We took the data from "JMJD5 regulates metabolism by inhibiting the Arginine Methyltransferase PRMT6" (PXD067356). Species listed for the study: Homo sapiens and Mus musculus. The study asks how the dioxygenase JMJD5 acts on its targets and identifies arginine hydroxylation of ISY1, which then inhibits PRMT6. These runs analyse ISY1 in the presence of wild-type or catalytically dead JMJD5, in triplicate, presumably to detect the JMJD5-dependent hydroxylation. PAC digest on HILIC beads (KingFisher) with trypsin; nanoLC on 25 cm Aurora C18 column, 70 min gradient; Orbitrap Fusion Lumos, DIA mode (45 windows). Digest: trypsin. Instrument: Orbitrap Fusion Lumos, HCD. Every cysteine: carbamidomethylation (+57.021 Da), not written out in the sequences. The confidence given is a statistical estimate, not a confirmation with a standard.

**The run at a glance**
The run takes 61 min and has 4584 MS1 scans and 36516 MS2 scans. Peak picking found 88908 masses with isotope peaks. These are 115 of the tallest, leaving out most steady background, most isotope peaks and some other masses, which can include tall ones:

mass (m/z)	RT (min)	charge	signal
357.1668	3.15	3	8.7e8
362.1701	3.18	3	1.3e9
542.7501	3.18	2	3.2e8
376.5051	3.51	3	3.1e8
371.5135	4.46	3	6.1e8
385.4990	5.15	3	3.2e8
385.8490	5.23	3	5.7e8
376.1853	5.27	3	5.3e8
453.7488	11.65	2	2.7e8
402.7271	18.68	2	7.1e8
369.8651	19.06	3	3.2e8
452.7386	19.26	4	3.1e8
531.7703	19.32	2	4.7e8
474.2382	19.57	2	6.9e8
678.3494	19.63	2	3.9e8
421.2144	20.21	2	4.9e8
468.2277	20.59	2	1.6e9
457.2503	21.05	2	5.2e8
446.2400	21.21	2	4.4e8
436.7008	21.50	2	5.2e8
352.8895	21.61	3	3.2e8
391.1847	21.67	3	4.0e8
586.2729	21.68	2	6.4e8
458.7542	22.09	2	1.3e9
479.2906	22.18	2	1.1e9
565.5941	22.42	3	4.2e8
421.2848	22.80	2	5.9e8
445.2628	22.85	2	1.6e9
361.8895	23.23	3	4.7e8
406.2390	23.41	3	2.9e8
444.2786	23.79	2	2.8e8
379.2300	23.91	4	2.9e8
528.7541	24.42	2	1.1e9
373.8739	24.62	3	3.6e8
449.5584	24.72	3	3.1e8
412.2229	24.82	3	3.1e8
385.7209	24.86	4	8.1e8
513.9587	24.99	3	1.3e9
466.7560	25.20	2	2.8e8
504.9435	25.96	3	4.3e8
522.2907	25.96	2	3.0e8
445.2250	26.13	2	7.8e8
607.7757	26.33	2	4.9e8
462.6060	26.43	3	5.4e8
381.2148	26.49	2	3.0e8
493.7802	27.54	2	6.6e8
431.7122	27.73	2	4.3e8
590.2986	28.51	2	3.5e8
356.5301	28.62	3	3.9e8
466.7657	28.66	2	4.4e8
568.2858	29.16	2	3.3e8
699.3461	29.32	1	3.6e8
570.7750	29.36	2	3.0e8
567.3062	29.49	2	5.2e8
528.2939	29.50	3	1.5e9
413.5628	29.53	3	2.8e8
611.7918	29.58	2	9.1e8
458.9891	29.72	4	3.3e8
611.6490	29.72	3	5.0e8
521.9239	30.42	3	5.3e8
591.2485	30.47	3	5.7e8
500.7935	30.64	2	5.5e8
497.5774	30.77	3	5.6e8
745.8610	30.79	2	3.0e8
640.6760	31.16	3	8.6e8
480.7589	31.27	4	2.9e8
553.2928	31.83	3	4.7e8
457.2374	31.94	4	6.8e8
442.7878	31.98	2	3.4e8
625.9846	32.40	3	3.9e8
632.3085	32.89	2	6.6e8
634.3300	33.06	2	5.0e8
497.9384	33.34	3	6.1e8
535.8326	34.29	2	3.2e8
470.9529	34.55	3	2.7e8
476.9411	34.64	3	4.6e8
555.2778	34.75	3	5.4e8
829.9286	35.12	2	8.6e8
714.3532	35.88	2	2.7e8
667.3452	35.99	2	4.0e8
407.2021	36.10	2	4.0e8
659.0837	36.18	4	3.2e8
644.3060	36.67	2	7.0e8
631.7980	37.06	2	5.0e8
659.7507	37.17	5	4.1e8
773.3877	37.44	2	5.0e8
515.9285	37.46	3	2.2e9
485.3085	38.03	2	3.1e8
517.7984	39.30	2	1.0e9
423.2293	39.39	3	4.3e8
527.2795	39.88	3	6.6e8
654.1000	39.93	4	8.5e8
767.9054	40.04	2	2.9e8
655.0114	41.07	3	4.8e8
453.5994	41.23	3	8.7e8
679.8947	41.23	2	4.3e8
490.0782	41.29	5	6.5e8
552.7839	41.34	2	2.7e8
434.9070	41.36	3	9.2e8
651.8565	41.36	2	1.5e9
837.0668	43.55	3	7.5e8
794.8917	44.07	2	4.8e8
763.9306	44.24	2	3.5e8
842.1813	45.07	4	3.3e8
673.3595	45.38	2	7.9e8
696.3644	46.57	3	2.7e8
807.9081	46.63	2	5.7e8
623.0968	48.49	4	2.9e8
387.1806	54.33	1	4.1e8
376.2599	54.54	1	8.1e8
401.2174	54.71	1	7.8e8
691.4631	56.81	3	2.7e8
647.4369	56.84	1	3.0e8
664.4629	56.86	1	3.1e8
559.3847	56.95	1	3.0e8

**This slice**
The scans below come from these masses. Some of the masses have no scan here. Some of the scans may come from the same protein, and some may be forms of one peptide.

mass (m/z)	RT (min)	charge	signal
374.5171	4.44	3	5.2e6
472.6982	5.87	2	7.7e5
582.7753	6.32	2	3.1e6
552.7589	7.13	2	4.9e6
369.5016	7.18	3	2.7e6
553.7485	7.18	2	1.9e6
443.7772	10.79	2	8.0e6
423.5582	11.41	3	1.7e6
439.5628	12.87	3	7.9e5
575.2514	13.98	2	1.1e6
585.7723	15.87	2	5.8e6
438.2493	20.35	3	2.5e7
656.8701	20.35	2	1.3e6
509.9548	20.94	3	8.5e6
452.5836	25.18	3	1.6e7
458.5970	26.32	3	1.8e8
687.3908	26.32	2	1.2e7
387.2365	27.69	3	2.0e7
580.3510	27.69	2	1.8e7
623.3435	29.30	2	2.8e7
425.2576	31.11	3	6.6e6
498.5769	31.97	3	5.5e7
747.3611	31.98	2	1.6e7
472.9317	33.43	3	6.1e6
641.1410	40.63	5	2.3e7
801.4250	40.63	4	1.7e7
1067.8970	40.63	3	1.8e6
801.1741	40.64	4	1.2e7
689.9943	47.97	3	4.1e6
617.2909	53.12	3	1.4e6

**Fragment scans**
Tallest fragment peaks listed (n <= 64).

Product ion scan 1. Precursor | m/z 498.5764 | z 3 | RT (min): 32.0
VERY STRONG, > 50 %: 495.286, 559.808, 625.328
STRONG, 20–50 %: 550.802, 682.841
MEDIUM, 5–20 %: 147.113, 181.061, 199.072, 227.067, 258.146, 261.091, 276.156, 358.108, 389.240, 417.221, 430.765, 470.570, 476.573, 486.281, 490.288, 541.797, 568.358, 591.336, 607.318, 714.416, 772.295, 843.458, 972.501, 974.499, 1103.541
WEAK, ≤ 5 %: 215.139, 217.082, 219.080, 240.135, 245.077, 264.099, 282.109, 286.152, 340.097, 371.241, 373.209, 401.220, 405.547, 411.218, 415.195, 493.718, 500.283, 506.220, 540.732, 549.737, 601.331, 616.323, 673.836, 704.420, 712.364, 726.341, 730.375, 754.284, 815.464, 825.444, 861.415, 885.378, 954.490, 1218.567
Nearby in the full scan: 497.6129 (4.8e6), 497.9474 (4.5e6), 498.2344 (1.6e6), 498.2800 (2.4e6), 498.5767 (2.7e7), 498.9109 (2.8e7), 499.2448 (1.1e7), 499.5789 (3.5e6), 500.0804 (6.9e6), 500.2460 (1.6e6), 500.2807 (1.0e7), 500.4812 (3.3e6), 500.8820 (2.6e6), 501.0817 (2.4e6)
Matched peaks:
  147.113 y1
  215.139 int(IT)
  217.082 a2
  227.067 b2-H2O
  245.077 b2
  258.146 y2-H2O
  261.091 int(ME)
  276.156 y2
  286.152 int(ER)
  358.108 b3-H2O
  371.241 int(RIT)
  389.240 y3
  415.195 int(EER)
  417.221 y10^3
  430.765 y7^2
  486.281 y8-H2O^2
  490.288 y4
  493.718 b8-H2O^2
  495.286 y8^2
  500.283 int(ERIT)
  550.802 y9-H2O^2
  559.808 y9^2
  591.336 y5
  616.323 y10-H2O^2
  625.328 y10^2
  673.836 y11-H2O^2
  682.841 y11^2
  704.420 y6
  772.295 b6-H2O
  885.378 b7-H2O
  1218.567 b10
Top candidate: EDMEERITTLEK (very high, 99%)

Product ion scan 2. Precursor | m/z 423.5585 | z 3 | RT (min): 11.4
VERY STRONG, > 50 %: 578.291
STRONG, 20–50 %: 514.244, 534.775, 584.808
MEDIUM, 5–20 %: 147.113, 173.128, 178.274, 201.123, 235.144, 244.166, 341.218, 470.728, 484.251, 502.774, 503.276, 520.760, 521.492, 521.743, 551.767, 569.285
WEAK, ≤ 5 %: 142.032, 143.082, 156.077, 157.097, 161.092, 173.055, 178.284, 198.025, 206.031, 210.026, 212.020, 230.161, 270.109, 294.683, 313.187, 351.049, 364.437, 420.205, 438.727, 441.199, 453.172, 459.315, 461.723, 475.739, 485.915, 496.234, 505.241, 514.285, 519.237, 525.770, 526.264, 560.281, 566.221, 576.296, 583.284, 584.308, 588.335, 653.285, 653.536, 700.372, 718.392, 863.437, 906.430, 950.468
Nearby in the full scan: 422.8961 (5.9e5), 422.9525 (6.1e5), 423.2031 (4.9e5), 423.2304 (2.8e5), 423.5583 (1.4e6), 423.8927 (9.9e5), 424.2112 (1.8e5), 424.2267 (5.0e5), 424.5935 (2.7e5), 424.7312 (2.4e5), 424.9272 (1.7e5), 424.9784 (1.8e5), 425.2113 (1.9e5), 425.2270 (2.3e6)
Matched peaks:
  147.113 y1
  173.128 a2
  201.123 b2
  230.161 y3^2
  294.683 y4^2
  459.315 y3
  475.739 y7-NH3^2
  484.251 y7^2
  525.770 y8-H2O^2
  526.264 y8-NH3^2
  534.775 y8^2
  569.285 y9-H2O^2
  578.291 y9^2
  700.372 y5-NH3
  863.437 y6-NH3
  950.468 y7-NH3
Top candidate: ISTSYEERRK (very high, 99%)

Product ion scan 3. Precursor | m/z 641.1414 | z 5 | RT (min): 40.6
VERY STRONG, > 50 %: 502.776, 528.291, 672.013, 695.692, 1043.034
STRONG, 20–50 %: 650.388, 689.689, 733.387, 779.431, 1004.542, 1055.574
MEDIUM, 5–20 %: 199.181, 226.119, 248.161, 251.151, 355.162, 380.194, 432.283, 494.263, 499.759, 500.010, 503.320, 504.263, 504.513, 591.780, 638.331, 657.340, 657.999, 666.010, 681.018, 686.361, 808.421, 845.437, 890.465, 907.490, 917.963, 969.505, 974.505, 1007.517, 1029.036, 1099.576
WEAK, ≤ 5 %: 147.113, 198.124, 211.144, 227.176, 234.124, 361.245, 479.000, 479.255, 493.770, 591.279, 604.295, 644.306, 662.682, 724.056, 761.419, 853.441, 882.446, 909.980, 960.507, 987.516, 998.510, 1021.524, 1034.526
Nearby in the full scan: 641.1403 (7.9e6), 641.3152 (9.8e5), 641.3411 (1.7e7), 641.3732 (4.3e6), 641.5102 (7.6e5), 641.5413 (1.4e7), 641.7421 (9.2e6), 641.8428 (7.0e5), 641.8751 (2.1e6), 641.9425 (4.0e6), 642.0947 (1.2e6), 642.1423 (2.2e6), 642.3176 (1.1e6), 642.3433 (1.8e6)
Matched peaks:
  147.113 y1
  198.124 int(PQ-CO)
  211.144 int(LP)
  226.119 int(PQ)
  248.161 y2
  251.151 b2
  355.162 int(PQE)
  361.245 y3
  380.194 b3
  432.283 y4
  493.770 y9-H2O^2
  494.263 y9-NH3^2
  502.776 y9^2
  503.320 y5
  638.331 b16^3
  644.306 int(PQEFAA)
  650.388 y6
  672.013 b17^3
  695.692 b18^3
  733.387 b19^3
  761.419 y7-H2O
  779.431 y7
  808.421 b21^3
  890.465 y8-NH3
  907.490 y8
  987.516 y9-NH3
  998.510 b17-H2O^2
  1004.542 y9
  1007.517 b17^2
  1034.526 b18-NH3^2
  1043.034 b18^2
  1099.576 b19^2
Top candidate: LHEVGHERDSLQRQLNTALPQEFAALTK (very high, 99%)

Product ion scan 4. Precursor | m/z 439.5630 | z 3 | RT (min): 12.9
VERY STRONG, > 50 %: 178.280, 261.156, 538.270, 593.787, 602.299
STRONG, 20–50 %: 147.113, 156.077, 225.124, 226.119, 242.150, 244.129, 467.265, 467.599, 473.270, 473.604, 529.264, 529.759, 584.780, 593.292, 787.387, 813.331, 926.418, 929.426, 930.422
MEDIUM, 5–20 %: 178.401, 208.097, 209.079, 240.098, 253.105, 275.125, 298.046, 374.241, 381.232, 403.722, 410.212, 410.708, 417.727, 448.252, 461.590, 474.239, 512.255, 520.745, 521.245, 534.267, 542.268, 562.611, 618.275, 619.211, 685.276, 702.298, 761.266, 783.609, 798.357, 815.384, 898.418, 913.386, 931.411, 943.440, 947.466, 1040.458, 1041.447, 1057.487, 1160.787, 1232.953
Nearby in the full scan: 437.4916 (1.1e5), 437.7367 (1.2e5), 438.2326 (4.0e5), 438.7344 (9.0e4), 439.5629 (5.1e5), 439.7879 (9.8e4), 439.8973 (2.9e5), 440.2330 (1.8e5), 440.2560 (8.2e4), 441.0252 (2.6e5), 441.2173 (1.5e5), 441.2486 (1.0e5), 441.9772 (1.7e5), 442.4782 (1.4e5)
Matched peaks:
  147.113 y1
  225.124 b2-NH3
  242.150 b2
  244.129 y2-NH3
  261.156 y2
  374.241 y3
  410.212 y6^2
  474.239 y7^2
  529.264 y8-H2O^2
  529.759 y8-NH3^2
  534.267 y4
  538.270 y8^2
  542.268 int(QQRE)
  593.292 y9-H2O^2
  593.787 y9-NH3^2
  602.299 y9^2
  926.418 b7-NH3
  943.440 b7
  947.466 y7
Top candidate: LQQQRECLNK (very high, 99%)

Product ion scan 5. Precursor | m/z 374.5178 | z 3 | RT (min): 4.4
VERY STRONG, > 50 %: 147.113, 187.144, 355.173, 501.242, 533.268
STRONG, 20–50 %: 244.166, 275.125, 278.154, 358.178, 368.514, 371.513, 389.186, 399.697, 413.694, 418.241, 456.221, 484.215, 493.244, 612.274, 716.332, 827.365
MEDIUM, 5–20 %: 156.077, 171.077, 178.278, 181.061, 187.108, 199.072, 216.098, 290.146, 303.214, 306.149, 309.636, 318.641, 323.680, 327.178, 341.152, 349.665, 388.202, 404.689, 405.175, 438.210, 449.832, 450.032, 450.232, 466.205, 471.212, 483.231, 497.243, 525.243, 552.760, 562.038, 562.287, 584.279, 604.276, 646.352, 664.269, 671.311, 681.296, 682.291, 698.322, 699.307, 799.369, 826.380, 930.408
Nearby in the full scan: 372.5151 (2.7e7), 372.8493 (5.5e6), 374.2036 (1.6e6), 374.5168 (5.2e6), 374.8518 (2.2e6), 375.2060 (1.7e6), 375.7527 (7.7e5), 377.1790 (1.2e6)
Matched peaks:
  147.113 y1
  199.072 b2-NH3
  216.098 b2
  278.154 y2
  306.149 b5-H2O^2
  349.665 b6-H2O^2
  355.173 b3-NH3
  368.514 p-H2O^3
  388.202 y3-H2O
  389.186 y3-NH3
  413.694 b7-H2O^2
  483.231 b4-H2O
  484.215 b4-NH3
  493.244 y4
  497.243 y8^2
  501.242 b4
  604.276 y5-NH3
  612.274 b5-NH3
  698.322 b6-H2O
  699.307 b6-NH3
  716.332 b6
  826.380 b7-H2O
  827.365 b7-NH3
Top candidate: QSREQSQMK (very high, 99%)

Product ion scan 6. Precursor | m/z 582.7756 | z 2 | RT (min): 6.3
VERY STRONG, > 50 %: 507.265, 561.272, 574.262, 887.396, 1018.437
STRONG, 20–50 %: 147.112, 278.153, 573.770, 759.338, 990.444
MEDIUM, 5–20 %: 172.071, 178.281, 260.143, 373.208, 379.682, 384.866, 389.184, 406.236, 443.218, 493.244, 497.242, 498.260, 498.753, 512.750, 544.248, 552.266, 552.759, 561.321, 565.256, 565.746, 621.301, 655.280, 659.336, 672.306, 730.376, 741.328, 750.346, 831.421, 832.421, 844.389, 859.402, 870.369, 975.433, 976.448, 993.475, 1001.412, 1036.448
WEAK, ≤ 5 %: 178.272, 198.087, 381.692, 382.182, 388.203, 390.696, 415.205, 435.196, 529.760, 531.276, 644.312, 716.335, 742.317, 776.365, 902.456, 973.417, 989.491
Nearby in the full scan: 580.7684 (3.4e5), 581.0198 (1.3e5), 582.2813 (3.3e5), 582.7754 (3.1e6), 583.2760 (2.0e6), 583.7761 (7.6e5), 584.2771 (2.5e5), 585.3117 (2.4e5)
Compared with scan 5, this peptide measures about 43.01 Da heavier. The peaks in common include scan 5's y1, y2, y4 and y8^2. Moved by the same mass: that scan's b4 to 544.248, b6 to 759.338.
Matched peaks:
  147.112 y1
  172.071 b1
  260.143 y2-H2O
  278.153 y2
  388.203 y3-H2O
  389.184 y3-NH3
  415.205 b3
  435.196 b7-H2O^2
  493.244 y4
  497.242 y8^2
  544.248 b4
  573.770 p-H2O^2
  574.262 p-NH3^2
  621.301 y5
  644.312 a5
  655.280 b5-NH3
  672.306 b5
  741.328 b6-H2O
  742.317 b6-NH3
  750.346 y6
  759.338 b6
  859.402 a7
  870.369 b7-NH3
  887.396 b7
  976.448 y8-NH3
  990.444 a8
  993.475 y8
  1001.412 b8-NH3
  1018.437 b8
Top candidate: [Carbamyl]-QSREQSQMK (high, 85%); or none of these (very low, 15%)

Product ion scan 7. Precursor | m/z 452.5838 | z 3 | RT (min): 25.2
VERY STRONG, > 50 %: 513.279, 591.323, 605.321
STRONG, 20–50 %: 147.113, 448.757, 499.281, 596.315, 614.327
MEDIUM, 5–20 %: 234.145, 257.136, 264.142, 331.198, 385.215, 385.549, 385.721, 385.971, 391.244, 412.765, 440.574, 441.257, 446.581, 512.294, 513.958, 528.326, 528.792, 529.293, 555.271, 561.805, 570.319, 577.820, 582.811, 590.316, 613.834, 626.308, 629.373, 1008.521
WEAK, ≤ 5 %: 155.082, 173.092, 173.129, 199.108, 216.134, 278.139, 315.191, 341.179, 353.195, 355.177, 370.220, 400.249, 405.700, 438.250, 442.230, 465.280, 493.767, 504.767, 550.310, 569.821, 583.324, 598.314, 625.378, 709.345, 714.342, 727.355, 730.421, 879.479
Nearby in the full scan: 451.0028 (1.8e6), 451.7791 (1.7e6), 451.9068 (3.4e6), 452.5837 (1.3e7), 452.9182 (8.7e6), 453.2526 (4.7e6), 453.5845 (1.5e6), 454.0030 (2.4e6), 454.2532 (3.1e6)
Matched peaks:
  147.113 y1
  216.134 y2-H2O
  234.145 y2
  257.136 b2
  331.198 y3
  353.195 b3-NH3
  370.220 b3
  391.244 b7^2
  441.257 b4
  442.230 y4-H2O
  446.581 p-H2O^3
  448.757 b8^2
  493.767 y9^2
  504.767 b9-NH3^2
  512.294 b5
  513.279 b9^2
  550.310 y10^2
  561.805 b10^2
  596.315 b11-H2O^2
  605.321 b11^2
  625.378 b6
  714.342 y6-NH3
  879.479 b8-NH3
  1008.521 b9-NH3
Top candidate: [Carbamyl]-GRLAALRDEPSK (low, 60%); or none of these (low, 40%)

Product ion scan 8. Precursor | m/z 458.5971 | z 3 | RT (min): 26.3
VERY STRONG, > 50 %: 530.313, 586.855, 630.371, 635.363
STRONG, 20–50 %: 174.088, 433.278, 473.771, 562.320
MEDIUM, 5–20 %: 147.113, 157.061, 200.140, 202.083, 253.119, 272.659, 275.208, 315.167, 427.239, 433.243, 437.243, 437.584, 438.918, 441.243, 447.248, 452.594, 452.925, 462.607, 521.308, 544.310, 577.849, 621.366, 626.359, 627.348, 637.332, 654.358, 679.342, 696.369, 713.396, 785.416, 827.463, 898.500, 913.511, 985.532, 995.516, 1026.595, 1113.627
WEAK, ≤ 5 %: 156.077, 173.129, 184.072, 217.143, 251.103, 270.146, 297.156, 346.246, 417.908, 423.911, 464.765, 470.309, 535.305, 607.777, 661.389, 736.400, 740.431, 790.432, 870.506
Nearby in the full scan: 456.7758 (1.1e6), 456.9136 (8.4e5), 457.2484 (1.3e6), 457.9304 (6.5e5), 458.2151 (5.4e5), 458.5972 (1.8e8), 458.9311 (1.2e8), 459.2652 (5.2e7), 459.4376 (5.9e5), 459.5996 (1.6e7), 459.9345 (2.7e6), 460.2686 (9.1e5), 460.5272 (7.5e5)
Matched peaks:
  147.113 y1
  174.088 a2
  184.072 b2-H2O
  200.140 int(AK)
  202.083 b2
  217.143 y4^2
  272.659 y5-H2O^2
  275.208 y2
  297.156 b3-H2O
  315.167 b3
  346.246 y3
  433.278 y4
  452.594 p-H2O^3
  452.925 p-NH3^3
  464.765 y8-H2O^2
  470.309 int(SLLR)
  473.771 y8^2
  521.308 y9-H2O^2
  530.313 y9^2
  544.310 y5-H2O
  562.320 y5
  577.849 y10-H2O^2
  586.855 y10^2
  621.366 y11-H2O^2
  630.371 y11^2
  661.389 y6
  696.369 b6-NH3
  713.396 b6
  790.432 y7
Top candidate: NSLLREVESAKK (very high, 99%)

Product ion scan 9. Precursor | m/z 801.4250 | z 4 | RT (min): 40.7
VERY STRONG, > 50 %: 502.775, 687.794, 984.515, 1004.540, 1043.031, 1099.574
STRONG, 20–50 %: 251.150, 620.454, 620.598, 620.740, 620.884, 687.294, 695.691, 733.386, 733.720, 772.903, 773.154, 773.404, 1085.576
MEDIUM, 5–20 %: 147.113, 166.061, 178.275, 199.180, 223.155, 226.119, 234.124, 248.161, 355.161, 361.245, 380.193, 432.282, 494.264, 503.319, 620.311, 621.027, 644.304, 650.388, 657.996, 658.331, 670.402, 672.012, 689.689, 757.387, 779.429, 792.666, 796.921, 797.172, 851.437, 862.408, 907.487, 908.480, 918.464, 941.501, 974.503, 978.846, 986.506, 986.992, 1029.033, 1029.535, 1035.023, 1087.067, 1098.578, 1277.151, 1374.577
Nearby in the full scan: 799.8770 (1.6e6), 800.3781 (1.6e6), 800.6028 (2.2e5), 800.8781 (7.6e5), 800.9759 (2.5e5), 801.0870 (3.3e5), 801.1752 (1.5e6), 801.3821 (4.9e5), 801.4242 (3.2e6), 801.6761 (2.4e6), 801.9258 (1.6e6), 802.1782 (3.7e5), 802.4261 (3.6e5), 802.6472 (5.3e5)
Matched peaks:
  147.113 y1
  223.155 a2
  226.119 int(PQ)
  248.161 y2
  251.150 b2
  355.161 int(PQE)
  361.245 y3
  380.193 b3
  432.282 y4
  494.264 y9-NH3^2
  502.775 y9^2
  503.319 y5
  644.304 int(PQEFAA)
  650.388 y6
  672.012 b17^3
  695.691 b18^3
  733.386 b19^3
  733.720 b19^3 13C
  772.903 y27^4
  773.154 y27^4 13C
  773.404 y27^4 13C2
  779.429 y7
  796.921 p-NH3^4
  797.172 p-NH3^4 13C
  851.437 b22^3
  907.487 y8
  908.480 y24^3
  941.501 y25^3
  984.515 y26^3
  1004.540 y9
  1043.031 b18^2
  1099.574 b19^2
Top candidate: LHEVGHERDSLQRQLNTALPQEFAALTK with an M+1 precursor (very high, 99%)

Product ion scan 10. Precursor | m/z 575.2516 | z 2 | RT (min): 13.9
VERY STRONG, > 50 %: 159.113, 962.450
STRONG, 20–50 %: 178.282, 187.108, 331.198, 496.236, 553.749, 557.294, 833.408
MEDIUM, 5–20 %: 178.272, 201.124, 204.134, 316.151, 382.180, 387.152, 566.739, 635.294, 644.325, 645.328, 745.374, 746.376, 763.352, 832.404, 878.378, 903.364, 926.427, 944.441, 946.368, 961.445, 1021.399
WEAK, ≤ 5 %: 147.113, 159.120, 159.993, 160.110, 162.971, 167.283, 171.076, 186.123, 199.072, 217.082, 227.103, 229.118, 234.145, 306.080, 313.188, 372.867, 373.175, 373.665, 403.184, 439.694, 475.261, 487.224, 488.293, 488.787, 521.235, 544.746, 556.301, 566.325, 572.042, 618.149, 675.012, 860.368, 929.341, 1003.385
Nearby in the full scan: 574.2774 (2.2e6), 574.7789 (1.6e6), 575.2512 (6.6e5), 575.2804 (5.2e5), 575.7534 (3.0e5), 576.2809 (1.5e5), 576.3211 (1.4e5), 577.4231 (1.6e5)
Matched peaks:
  147.113 y1
  186.123 y2-H2O
  187.108 y2-NH3
  204.134 y2
  373.175 y6-H2O^2
  373.665 y6-NH3^2
  382.180 y6^2
  387.152 b3
  439.694 y7^2
  475.261 y4
  496.236 y8^2
  566.739 p-NH3^2
  635.294 y5
  763.352 y6
  860.368 y7-H2O
  878.378 y7
  929.341 b7-NH3
  946.368 b7
  1003.385 b8
Top candidate: [Carbamyl]-DLDQCRDGK (high, 90%)

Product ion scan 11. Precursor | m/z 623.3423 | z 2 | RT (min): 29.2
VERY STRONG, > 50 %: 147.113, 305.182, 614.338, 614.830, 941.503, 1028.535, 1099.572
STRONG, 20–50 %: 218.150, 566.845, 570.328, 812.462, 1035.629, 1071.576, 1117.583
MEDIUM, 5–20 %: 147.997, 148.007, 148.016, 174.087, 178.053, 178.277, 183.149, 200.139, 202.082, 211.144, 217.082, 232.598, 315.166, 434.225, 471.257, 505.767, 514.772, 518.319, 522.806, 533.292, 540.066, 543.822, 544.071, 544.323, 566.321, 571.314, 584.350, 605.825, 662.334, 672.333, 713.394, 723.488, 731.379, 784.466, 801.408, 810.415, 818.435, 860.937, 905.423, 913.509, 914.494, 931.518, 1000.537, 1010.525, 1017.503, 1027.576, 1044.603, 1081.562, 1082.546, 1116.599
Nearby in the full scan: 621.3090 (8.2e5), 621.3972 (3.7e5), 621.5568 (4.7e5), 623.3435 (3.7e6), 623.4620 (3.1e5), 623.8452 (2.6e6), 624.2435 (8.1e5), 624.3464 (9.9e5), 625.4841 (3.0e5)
Relative to scan 8, the neutral mass is about 128.10 Da lighter. Shared peaks include scan 8's b2, b3, b6 and y1. Shifted by that mass: scan 8's y3 to 218.150 (y2 here), y4 to 305.182 (y3 here), y5 to 434.225 (y4 here), y6 to 533.292 (y5 here), y7 to 662.334 (y6 here).
Matched peaks:
  147.113 y1
  174.087 a2
  200.139 y2-H2O
  202.082 b2
  217.082 int(ES)
  218.150 y2
  305.182 y3
  315.166 b3
  434.225 y4
  471.257 b8^2
  505.767 b9-H2O^2
  514.772 b9^2
  522.806 y9^2
  533.292 y5
  566.321 y10^2
  584.350 b5
  614.338 p-H2O^2
  614.830 p-NH3^2
  662.334 y6
  713.394 b6
  784.466 a7
  801.408 y7-NH3
  812.462 b7
  818.435 y7
  913.509 y8-H2O
  914.494 y8-NH3
  931.518 y8
  941.503 b8
  1000.537 a9
  1010.525 b9-H2O
  1027.576 y9-NH3
  1028.535 b9
  1044.603 y9
  1071.576 a10
  1081.562 b10-H2O
  1082.546 b10-NH3
  1099.572 b10
Top candidate: NSLLREVESAK (very high, 99%)

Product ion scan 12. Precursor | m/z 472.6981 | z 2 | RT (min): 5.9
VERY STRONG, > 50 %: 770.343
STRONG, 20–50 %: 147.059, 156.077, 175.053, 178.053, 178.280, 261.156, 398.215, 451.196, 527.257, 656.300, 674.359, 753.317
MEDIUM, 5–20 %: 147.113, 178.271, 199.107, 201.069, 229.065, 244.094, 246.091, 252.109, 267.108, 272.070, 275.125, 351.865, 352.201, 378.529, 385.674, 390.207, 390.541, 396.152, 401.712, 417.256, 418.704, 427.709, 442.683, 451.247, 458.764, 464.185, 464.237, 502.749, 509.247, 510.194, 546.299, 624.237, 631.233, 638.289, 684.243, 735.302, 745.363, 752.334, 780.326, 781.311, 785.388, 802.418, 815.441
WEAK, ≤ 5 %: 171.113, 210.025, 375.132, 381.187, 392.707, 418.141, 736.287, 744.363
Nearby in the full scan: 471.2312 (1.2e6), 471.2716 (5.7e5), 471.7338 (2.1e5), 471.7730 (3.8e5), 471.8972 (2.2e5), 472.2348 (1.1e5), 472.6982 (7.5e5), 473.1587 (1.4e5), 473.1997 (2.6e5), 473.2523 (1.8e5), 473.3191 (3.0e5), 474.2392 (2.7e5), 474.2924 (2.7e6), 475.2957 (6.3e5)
Matched peaks:
  147.059 a1
  147.113 y1
  175.053 b1
  244.094 int(NE)
  252.109 int(HN)
  261.156 y2
  267.108 int(EH)
  272.070 b2-NH3
  381.187 y3-NH3
  385.674 y6^2
  396.152 int(EEH)
  398.215 y3
  418.141 b3
  464.185 p-NH3^2
  509.247 y4-H2O
  510.194 int(NEEH)
  527.257 y4
  638.289 y5-H2O
  656.300 y5
  684.243 b5
  752.334 y6-H2O
  753.317 y6-NH3
  770.343 y6
Top candidate: [Carbamyl]-MNEEHNK (high, 90%)

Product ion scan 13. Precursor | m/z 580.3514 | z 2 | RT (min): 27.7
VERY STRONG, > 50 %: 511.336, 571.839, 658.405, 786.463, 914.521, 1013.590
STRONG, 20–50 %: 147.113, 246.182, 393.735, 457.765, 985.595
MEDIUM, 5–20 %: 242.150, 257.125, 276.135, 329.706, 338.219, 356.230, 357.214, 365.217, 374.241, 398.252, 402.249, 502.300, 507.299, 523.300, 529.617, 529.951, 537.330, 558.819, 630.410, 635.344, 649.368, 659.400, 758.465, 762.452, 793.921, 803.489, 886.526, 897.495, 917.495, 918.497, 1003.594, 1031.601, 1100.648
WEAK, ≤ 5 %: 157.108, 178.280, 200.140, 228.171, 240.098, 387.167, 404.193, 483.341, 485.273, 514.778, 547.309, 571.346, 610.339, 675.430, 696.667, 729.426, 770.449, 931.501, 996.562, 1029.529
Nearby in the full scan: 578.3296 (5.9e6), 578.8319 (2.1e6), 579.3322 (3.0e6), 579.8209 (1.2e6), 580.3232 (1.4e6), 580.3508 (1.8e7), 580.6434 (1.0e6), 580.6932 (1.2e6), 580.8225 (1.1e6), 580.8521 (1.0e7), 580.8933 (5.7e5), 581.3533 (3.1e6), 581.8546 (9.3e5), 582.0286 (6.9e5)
Matched peaks:
  147.113 y1
  228.171 y2-H2O
  242.150 int(AAV)
  246.182 y2
  257.125 int(QQ)
  276.135 int(FQ)
  329.706 b6^2
  356.230 y3-H2O
  357.214 y3-NH3
  374.241 y3
  393.735 b7^2
  398.252 b4
  404.193 int(FQQ)
  457.765 b8^2
  483.341 a5
  485.273 y4-NH3
  502.300 y4
  507.299 b9^2
  511.336 b5
  571.346 p-H2O^2
  571.839 p-NH3^2
  630.410 a6
  649.368 y5
  658.405 b6
  758.465 a7
  762.452 y6
  786.463 b7
  886.526 a8
  897.495 b8-NH3
  914.521 b8
  985.595 a9
  996.562 b9-NH3
  1003.594 y9
  1013.590 b9
Top candidate: RAAVLFQQVK (very high, 99%)

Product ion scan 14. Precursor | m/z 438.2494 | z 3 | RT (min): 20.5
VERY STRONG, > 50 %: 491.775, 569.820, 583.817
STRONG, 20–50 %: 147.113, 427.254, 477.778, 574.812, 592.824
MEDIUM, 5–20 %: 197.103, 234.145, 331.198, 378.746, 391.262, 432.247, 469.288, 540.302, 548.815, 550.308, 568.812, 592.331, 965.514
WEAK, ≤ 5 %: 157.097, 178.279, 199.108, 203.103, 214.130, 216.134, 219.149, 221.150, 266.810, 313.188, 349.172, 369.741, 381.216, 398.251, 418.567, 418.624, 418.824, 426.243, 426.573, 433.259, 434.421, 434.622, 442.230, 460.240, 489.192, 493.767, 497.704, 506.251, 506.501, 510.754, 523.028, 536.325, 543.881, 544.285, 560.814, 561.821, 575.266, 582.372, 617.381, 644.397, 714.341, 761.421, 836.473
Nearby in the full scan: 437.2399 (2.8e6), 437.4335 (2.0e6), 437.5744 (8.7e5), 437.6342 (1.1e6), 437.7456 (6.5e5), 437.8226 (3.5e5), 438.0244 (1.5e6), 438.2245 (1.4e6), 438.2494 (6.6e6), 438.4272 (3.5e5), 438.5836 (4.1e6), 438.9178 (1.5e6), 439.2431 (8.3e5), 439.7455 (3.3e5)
Matched peaks:
  147.113 y1
  157.097 y3-H2O^2
  197.103 b2-NH3
  214.130 b2
  216.134 y2-H2O
  234.145 y2
  313.188 y3-H2O
  331.198 y3
  369.741 b7^2
  398.251 b4
  427.254 b8^2
  432.247 p-H2O^3
  442.230 y4-H2O
  460.240 y4
  469.288 b5
  491.775 b9^2
  493.767 y9^2
  540.302 b10^2
  550.308 y10^2
  574.812 b11-H2O^2
  575.266 y5
  582.372 b6
  583.817 b11^2
  714.341 y6-NH3
  836.473 b8-NH3
  965.514 b9-NH3
Top candidate: GRLAALRDEPSK (very high, 99%)

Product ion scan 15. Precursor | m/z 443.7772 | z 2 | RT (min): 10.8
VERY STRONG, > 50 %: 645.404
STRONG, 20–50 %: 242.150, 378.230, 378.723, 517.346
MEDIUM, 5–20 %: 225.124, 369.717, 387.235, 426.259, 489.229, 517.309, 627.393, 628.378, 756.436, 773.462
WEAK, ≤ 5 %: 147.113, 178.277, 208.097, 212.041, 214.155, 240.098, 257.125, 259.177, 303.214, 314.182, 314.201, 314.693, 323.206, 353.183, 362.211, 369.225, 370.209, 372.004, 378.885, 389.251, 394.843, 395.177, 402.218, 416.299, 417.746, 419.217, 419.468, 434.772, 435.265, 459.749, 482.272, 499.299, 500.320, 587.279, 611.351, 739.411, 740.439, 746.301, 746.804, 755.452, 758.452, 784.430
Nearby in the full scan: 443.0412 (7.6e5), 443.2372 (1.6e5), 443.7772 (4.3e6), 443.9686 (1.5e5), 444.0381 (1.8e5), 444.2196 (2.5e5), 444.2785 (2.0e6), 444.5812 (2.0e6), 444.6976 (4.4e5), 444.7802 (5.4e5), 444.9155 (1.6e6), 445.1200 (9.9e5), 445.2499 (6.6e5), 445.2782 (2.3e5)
Matched peaks:
  147.113 y1
  214.155 a2
  225.124 b2-NH3
  242.150 b2
  257.125 int(QQ)
  259.177 y4^2
  303.214 y2
  314.201 y5-H2O^2
  314.693 y5-NH3^2
  323.206 y5^2
  353.183 b3-NH3
  362.211 b6-NH3^2
  370.209 b3
  378.230 y6-H2O^2
  378.723 y6-NH3^2
  387.235 y6^2
  416.299 y3
  434.772 p-H2O^2
  435.265 p-NH3^2
  499.299 int(QTLR)
  500.320 y4-NH3
  517.346 y4
  627.393 y5-H2O
  628.378 y5-NH3
  645.404 y5
  740.439 b6
  755.452 y6-H2O
  756.436 y6-NH3
  773.462 y6
Top candidate: LQQTLRK (very high, 99%)

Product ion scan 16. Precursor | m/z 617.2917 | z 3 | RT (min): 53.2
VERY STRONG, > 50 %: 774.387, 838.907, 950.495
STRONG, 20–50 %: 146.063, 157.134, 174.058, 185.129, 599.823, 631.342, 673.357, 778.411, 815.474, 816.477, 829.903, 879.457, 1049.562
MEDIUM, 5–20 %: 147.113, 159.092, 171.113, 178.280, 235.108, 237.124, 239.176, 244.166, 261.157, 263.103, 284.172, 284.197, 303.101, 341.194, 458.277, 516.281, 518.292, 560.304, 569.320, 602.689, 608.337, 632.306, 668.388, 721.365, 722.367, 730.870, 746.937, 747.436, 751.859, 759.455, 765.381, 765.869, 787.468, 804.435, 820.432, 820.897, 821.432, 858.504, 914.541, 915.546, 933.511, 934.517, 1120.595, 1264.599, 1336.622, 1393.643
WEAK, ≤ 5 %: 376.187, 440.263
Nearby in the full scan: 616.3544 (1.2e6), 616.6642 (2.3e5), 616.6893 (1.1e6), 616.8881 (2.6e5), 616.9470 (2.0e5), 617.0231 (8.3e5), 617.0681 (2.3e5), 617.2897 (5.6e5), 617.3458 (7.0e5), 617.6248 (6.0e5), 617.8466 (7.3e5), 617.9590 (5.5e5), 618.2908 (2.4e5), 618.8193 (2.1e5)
Matched peaks:
  146.063 a1
  147.113 y1
  174.058 b1
  284.172 y2
  303.101 b2
  341.194 y3
  440.263 y4
  518.292 y8^2
  599.823 y9^2
  673.357 y10^2
  730.870 y11^2
  765.381 y12-H2O^2
  765.869 y12-NH3^2
  774.387 y12^2
  829.903 y13-H2O^2
  838.907 y13^2
Top candidate: [Acetyl]-MESDFYLRYYVGHK (very high, 99%)

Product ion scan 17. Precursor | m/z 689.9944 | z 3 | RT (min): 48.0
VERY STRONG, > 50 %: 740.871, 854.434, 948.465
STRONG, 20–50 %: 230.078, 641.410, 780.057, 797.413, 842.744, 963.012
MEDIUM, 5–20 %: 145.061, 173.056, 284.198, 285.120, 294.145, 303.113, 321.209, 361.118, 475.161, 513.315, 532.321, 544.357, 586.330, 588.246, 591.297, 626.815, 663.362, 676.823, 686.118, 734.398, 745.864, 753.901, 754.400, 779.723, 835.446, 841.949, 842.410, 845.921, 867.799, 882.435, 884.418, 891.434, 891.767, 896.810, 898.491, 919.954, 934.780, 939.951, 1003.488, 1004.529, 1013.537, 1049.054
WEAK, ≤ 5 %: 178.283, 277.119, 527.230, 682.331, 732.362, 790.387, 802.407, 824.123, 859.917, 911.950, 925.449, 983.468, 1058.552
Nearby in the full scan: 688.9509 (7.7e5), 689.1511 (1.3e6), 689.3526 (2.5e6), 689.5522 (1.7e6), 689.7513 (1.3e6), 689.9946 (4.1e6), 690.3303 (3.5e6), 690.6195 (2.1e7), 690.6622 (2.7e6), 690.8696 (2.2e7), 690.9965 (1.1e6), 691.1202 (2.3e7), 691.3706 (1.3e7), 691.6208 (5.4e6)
Matched peaks:
  145.061 a1
  173.056 b1
  230.078 b2
  303.113 int(GMN)
  361.118 b3
  475.161 b4
  588.246 b5
  591.297 y10^2
  626.815 y11^2
  682.331 y12-H2O^2
  732.362 y13-NH3^2
  740.871 y13^2
  797.413 y14^2
  845.921 y15-NH3^2
  854.434 y15^2
  919.954 y16^2
  939.951 y17-NH3^2
  948.465 y17^2
Top candidate: [Carbamyl]-EGMNIVEAMERFGSRNGK (low, 40%); or none of these (low, 60%)

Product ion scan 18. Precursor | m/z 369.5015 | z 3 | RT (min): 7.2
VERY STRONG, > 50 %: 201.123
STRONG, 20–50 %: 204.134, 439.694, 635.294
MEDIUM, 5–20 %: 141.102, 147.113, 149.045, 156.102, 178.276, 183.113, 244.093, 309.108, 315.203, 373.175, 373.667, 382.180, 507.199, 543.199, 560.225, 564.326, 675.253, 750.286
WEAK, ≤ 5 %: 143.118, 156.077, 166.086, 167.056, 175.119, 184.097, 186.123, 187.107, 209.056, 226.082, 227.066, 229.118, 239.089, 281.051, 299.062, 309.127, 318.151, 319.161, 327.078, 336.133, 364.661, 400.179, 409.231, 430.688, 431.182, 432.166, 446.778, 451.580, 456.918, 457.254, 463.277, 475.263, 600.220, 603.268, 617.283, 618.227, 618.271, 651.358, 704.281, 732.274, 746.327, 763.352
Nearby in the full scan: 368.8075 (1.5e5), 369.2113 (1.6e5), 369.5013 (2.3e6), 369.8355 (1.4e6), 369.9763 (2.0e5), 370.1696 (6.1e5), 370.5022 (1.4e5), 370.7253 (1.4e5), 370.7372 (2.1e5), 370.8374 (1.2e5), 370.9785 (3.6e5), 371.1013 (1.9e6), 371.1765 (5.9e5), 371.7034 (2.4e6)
Against scan 10, this peptide measures about 43.01 Da lighter. Recurring here: scan 10's y1, y2, y4, y5, y6, y6^2 and y7^2.
Matched peaks:
  147.113 y1
  186.123 y2-H2O
  187.107 y2-NH3
  201.123 a2
  204.134 y2
  229.118 b2
  244.093 int(DQ)
  318.151 y5^2
  319.161 y3
  373.175 y6-H2O^2
  373.667 y6-NH3^2
  382.180 y6^2
  430.688 y7-H2O^2
  431.182 y7-NH3^2
  432.166 int(CRD)
  439.694 y7^2
  457.254 y4-H2O
  475.263 y4
  560.225 int(DQCR)
  617.283 y5-H2O
  618.271 y5-NH3
  635.294 y5
  746.327 y6-NH3
  763.352 y6
Top candidate: DLDQCRDGK (very high, 99%)

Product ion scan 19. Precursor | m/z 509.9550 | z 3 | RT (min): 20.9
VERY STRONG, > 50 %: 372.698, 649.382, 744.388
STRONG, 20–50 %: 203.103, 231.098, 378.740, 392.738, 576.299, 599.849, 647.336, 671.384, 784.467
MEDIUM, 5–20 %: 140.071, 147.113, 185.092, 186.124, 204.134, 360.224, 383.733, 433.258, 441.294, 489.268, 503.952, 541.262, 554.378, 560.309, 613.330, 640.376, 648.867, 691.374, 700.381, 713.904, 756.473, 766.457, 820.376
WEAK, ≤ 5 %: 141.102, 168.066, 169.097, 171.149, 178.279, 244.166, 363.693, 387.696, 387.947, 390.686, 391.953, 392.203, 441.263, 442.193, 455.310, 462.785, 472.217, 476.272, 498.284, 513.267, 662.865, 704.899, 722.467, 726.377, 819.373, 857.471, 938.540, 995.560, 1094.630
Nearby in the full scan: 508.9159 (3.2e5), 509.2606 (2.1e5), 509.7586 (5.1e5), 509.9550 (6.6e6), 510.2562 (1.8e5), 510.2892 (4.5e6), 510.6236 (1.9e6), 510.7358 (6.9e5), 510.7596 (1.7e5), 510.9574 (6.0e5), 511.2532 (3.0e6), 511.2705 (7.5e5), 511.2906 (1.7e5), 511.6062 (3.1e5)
Matched peaks:
  141.102 int(PA-CO)
  147.113 y1
  169.097 int(PA)
  186.124 y2-H2O
  203.103 a2
  204.134 y2
  231.098 b2
  360.224 y4
  363.693 y8-H2O^2
  372.698 y8^2
  383.733 b7-H2O^2
  392.738 b7^2
  433.258 y13^3
  441.263 b8^2
  441.294 int(VGRK)
  442.193 int(PASEG)
  455.310 int(GRKL)
  476.272 y14^3
  489.268 y5
  503.952 p-H2O^3
  541.262 int(PASEGV)
  576.299 y6
  599.849 y12^2
  613.330 b12^2
  640.376 y13-H2O^2
  647.336 y7
  649.382 y13^2
  662.865 b13^2
  671.384 b6
  691.374 b14^2
  704.899 y14-H2O^2
  713.904 y14^2
  726.377 y8-H2O
  744.388 y8
  756.473 a7
  766.457 b7-H2O
  784.467 b7
  857.471 y9
Top candidate: TEVGRKLPASEGVGK (very high, 99%)

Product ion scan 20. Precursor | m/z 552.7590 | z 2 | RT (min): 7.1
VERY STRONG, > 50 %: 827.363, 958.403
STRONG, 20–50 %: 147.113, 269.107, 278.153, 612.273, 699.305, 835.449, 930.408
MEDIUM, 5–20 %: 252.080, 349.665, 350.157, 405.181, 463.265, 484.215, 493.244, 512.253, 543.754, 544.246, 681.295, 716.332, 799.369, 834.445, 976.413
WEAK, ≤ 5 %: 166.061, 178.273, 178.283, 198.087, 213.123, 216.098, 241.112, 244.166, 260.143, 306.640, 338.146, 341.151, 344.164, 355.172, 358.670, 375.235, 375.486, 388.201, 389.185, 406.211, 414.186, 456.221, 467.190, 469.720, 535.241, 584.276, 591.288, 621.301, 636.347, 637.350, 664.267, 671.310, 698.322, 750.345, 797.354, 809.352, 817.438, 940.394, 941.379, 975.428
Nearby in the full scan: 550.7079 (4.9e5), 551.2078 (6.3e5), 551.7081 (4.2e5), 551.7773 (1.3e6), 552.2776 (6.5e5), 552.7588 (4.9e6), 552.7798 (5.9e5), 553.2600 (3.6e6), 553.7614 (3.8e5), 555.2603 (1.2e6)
Compared with scan 5, this peptide measures about 17.03 Da lighter. Shared peaks include scan 5's y1, y2 and y4. Shifted by that mass: that scan's b4 to 484.215, b6 to 699.305.
Matched peaks:
  147.113 y1
  198.087 int(QS-H2O)
  216.098 int(QS)
  260.143 y2-H2O
  278.153 y2
  306.640 b5^2
  338.146 b3-NH3
  341.151 b6-H2O^2
  350.157 b6^2
  355.172 b3
  388.201 y3-H2O
  389.185 y3-NH3
  405.181 b7-H2O^2
  406.211 y3
  414.186 b7^2
  456.221 a4
  467.190 b4-NH3
  484.215 b4
  493.244 y4
  543.754 p-H2O^2
  544.246 p-NH3^2
  584.276 a5
  612.273 b5
  621.301 y5
  671.310 a6
  681.295 b6-H2O
  699.305 b6
  750.345 y6
  799.369 a7
  809.352 b7-H2O
  827.363 b7
  930.408 a8
  940.394 b8-H2O
  941.379 b8-NH3
  958.403 b8
Top candidate: [Gln->pyro-Glu]-QSREQSQMK (very high, 99%)

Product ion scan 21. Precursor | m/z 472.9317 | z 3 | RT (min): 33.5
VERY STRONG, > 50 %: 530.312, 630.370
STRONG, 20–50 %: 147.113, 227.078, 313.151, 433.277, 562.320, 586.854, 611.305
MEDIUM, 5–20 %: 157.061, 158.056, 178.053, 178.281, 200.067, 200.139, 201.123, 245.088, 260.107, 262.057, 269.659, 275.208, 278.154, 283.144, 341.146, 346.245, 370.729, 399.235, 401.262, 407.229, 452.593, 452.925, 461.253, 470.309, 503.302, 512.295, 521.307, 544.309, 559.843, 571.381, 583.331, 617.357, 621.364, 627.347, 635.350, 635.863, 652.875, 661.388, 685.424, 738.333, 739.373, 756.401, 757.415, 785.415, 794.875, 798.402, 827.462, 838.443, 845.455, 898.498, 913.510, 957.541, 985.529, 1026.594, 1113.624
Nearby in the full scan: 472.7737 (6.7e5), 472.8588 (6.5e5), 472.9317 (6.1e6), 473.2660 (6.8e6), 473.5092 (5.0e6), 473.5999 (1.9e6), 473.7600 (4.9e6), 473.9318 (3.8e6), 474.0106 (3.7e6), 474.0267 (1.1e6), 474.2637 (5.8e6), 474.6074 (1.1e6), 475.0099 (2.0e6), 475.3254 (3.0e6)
Relative to scan 8, the neutral mass is about 43.00 Da heavier. The peaks in common include scan 8's y2, y3, y4, y5, y6, y9^2, y10^2 and y11^2. Shifted by that mass: that scan's b2 to 245.088, b6 to 756.401.
Matched peaks:
  147.113 y1
  158.056 b1
  200.139 int(AK)
  201.123 int(SL)
  227.078 b2-H2O
  245.088 b2
  275.208 y2
  341.146 b3-NH3
  346.245 y3
  399.235 int(LRE)
  433.277 y4
  470.309 int(SLLR)
  521.307 y9-H2O^2
  530.312 y9^2
  544.309 y5-H2O
  562.320 y5
  586.854 y10^2
  621.364 y11-H2O^2
  630.370 y11^2
  661.388 y6
  739.373 b6-NH3
  756.401 b6
  838.443 b7-NH3
Top candidate: [Carbamyl]-NSLLREVESAKK (high, 90%)

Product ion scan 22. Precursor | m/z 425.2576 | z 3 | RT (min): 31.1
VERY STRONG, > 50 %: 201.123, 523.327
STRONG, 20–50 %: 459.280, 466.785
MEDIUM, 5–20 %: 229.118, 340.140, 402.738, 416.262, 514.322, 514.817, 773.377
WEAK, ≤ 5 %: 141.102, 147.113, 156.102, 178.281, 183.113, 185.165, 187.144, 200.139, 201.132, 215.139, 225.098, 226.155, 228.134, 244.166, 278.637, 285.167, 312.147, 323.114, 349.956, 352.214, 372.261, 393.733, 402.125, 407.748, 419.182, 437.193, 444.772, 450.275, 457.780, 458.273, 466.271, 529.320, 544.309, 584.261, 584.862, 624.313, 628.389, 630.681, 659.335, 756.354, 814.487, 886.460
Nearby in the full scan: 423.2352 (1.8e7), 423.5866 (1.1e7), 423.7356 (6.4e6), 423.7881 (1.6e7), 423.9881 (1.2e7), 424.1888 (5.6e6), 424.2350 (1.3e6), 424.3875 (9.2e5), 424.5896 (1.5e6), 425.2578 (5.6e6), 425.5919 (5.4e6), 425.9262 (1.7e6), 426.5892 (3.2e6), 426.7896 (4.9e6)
Matched peaks:
  147.113 y1
  187.144 int(LT-CO)
  201.123 a2
  215.139 int(LT)
  229.118 b2
  407.748 y7-NH3^2
  416.262 y7^2
  457.780 y8-H2O^2
  458.273 y8-NH3^2
  466.785 y8^2
  514.322 y9-H2O^2
  514.817 y9-NH3^2
  523.327 y9^2
  529.320 y4-NH3
  628.389 y5-NH3
  814.487 y7-NH3
Top candidate: DILTSVVSRRK (high, 90%)

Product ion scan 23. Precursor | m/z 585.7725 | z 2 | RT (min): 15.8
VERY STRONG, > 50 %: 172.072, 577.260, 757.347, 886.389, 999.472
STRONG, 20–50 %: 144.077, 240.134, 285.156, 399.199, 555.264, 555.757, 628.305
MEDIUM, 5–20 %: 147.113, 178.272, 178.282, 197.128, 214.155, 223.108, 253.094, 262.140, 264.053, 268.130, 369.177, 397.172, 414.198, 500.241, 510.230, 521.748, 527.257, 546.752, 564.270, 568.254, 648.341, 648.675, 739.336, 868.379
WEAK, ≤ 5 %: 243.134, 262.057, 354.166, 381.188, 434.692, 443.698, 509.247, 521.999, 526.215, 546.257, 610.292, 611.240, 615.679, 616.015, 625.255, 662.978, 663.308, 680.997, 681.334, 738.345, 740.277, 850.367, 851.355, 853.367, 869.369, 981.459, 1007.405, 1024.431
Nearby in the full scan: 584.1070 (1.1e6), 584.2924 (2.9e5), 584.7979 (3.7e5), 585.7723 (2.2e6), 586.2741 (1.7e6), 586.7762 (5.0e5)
Matched peaks:
  144.077 a1
  147.113 y1
  172.072 b1
  243.134 int(LE)
  253.094 int(HD)
  262.140 y2
  268.130 b2-NH3
  285.156 b2
  381.188 y3-H2O
  397.172 b3-NH3
  399.199 y3
  414.198 b3
  434.692 y7-H2O^2
  443.698 y7^2
  500.241 y8^2
  509.247 y4-H2O
  510.230 y4-NH3
  526.215 b4-NH3
  527.257 y4
  577.260 p-NH3^2
  610.292 y5-H2O
  628.305 y5
  739.336 y6-H2O
  757.347 y6
  868.379 y7-H2O
  869.369 y7-NH3
  886.389 y7
  981.459 y8-H2O
  999.472 y8
  1007.405 b8-NH3
  1024.431 b8
Top candidate: [Carbamyl]-QLEETQHDK (high, 85%); or none of these (very low, 15%)

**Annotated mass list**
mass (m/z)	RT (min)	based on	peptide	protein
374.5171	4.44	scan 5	QSREQSQMK	PPFIA1
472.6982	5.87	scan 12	[Carbamyl]-MNEEHNK	PPFIA1 (or a close relative)
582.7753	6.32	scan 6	[Carbamyl]-QSREQSQMK	PPFIA1
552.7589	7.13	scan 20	[Gln->pyro-Glu]-QSREQSQMK	PPFIA1
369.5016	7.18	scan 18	DLDQCRDGK	S100A10
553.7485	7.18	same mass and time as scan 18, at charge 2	DLDQCRDGK	S100A10
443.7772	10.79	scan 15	LQQTLRK	PPFIA1
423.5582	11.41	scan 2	ISTSYEERRK	WDR7
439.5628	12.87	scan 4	LQQQRECLNK	TP53BP2
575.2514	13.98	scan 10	[Carbamyl]-DLDQCRDGK	S100A10
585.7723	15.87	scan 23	[Carbamyl]-QLEETQHDK	PPFIA1
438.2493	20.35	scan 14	GRLAALRDEPSK	PPFIA1
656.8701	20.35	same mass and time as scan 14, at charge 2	GRLAALRDEPSK	PPFIA1
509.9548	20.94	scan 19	TEVGRKLPASEGVGK	WDR7
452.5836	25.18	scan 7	[Carbamyl]-GRLAALRDEPSK (uncertain)	PPFIA1, if the peptide is right
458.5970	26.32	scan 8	NSLLREVESAKK	PPFIA1
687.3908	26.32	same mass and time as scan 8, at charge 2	NSLLREVESAKK	PPFIA1
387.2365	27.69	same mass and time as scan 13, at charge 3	RAAVLFQQVK	WDR7
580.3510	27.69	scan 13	RAAVLFQQVK	WDR7
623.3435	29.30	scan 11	NSLLREVESAK	PPFIA1
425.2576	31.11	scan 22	DILTSVVSRRK	TADA1
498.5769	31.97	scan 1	EDMEERITTLEK	PPFIA1 (or a close relative)
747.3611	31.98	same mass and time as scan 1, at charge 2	EDMEERITTLEK	PPFIA1 (or a close relative)
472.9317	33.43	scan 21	[Carbamyl]-NSLLREVESAKK	PPFIA1
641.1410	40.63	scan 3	LHEVGHERDSLQRQLNTALPQEFAALTK	PPFIA1
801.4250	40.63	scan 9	LHEVGHERDSLQRQLNTALPQEFAALTK with an M+1 precursor	PPFIA1
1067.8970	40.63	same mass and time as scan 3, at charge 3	LHEVGHERDSLQRQLNTALPQEFAALTK	PPFIA1
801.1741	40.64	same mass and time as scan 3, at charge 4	LHEVGHERDSLQRQLNTALPQEFAALTK	PPFIA1
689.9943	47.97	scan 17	[Carbamyl]-EGMNIVEAMERFGSRNGK (only a guess)	PPIA, if the peptide is right
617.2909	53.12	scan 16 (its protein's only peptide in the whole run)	[Acetyl]-MESDFYLRYYVGHK	MAGOH (rests on one peptide)

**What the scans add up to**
- Scans 1, 3, 5, 6, 8, 9, 11, 12, 14, 15, 20, 21 and 23: 9 peptides of Liprin-alpha-1 (PPFIA1, Q13136). These scans cover residues 68-95, 262-270, 316-327, 378-384, 439-445, 477-497 and 558-569 of its 1202 residues. 2 of the peptides could also come from a close relative. Scan 7 may belong here too.
- Scans 2, 13 and 19: 3 peptides of WD repeat-containing protein 7 (WDR7, Q9Y4E6). These scans cover residues 738-747, 863-877 and 1113-1122 of its 1490 residues.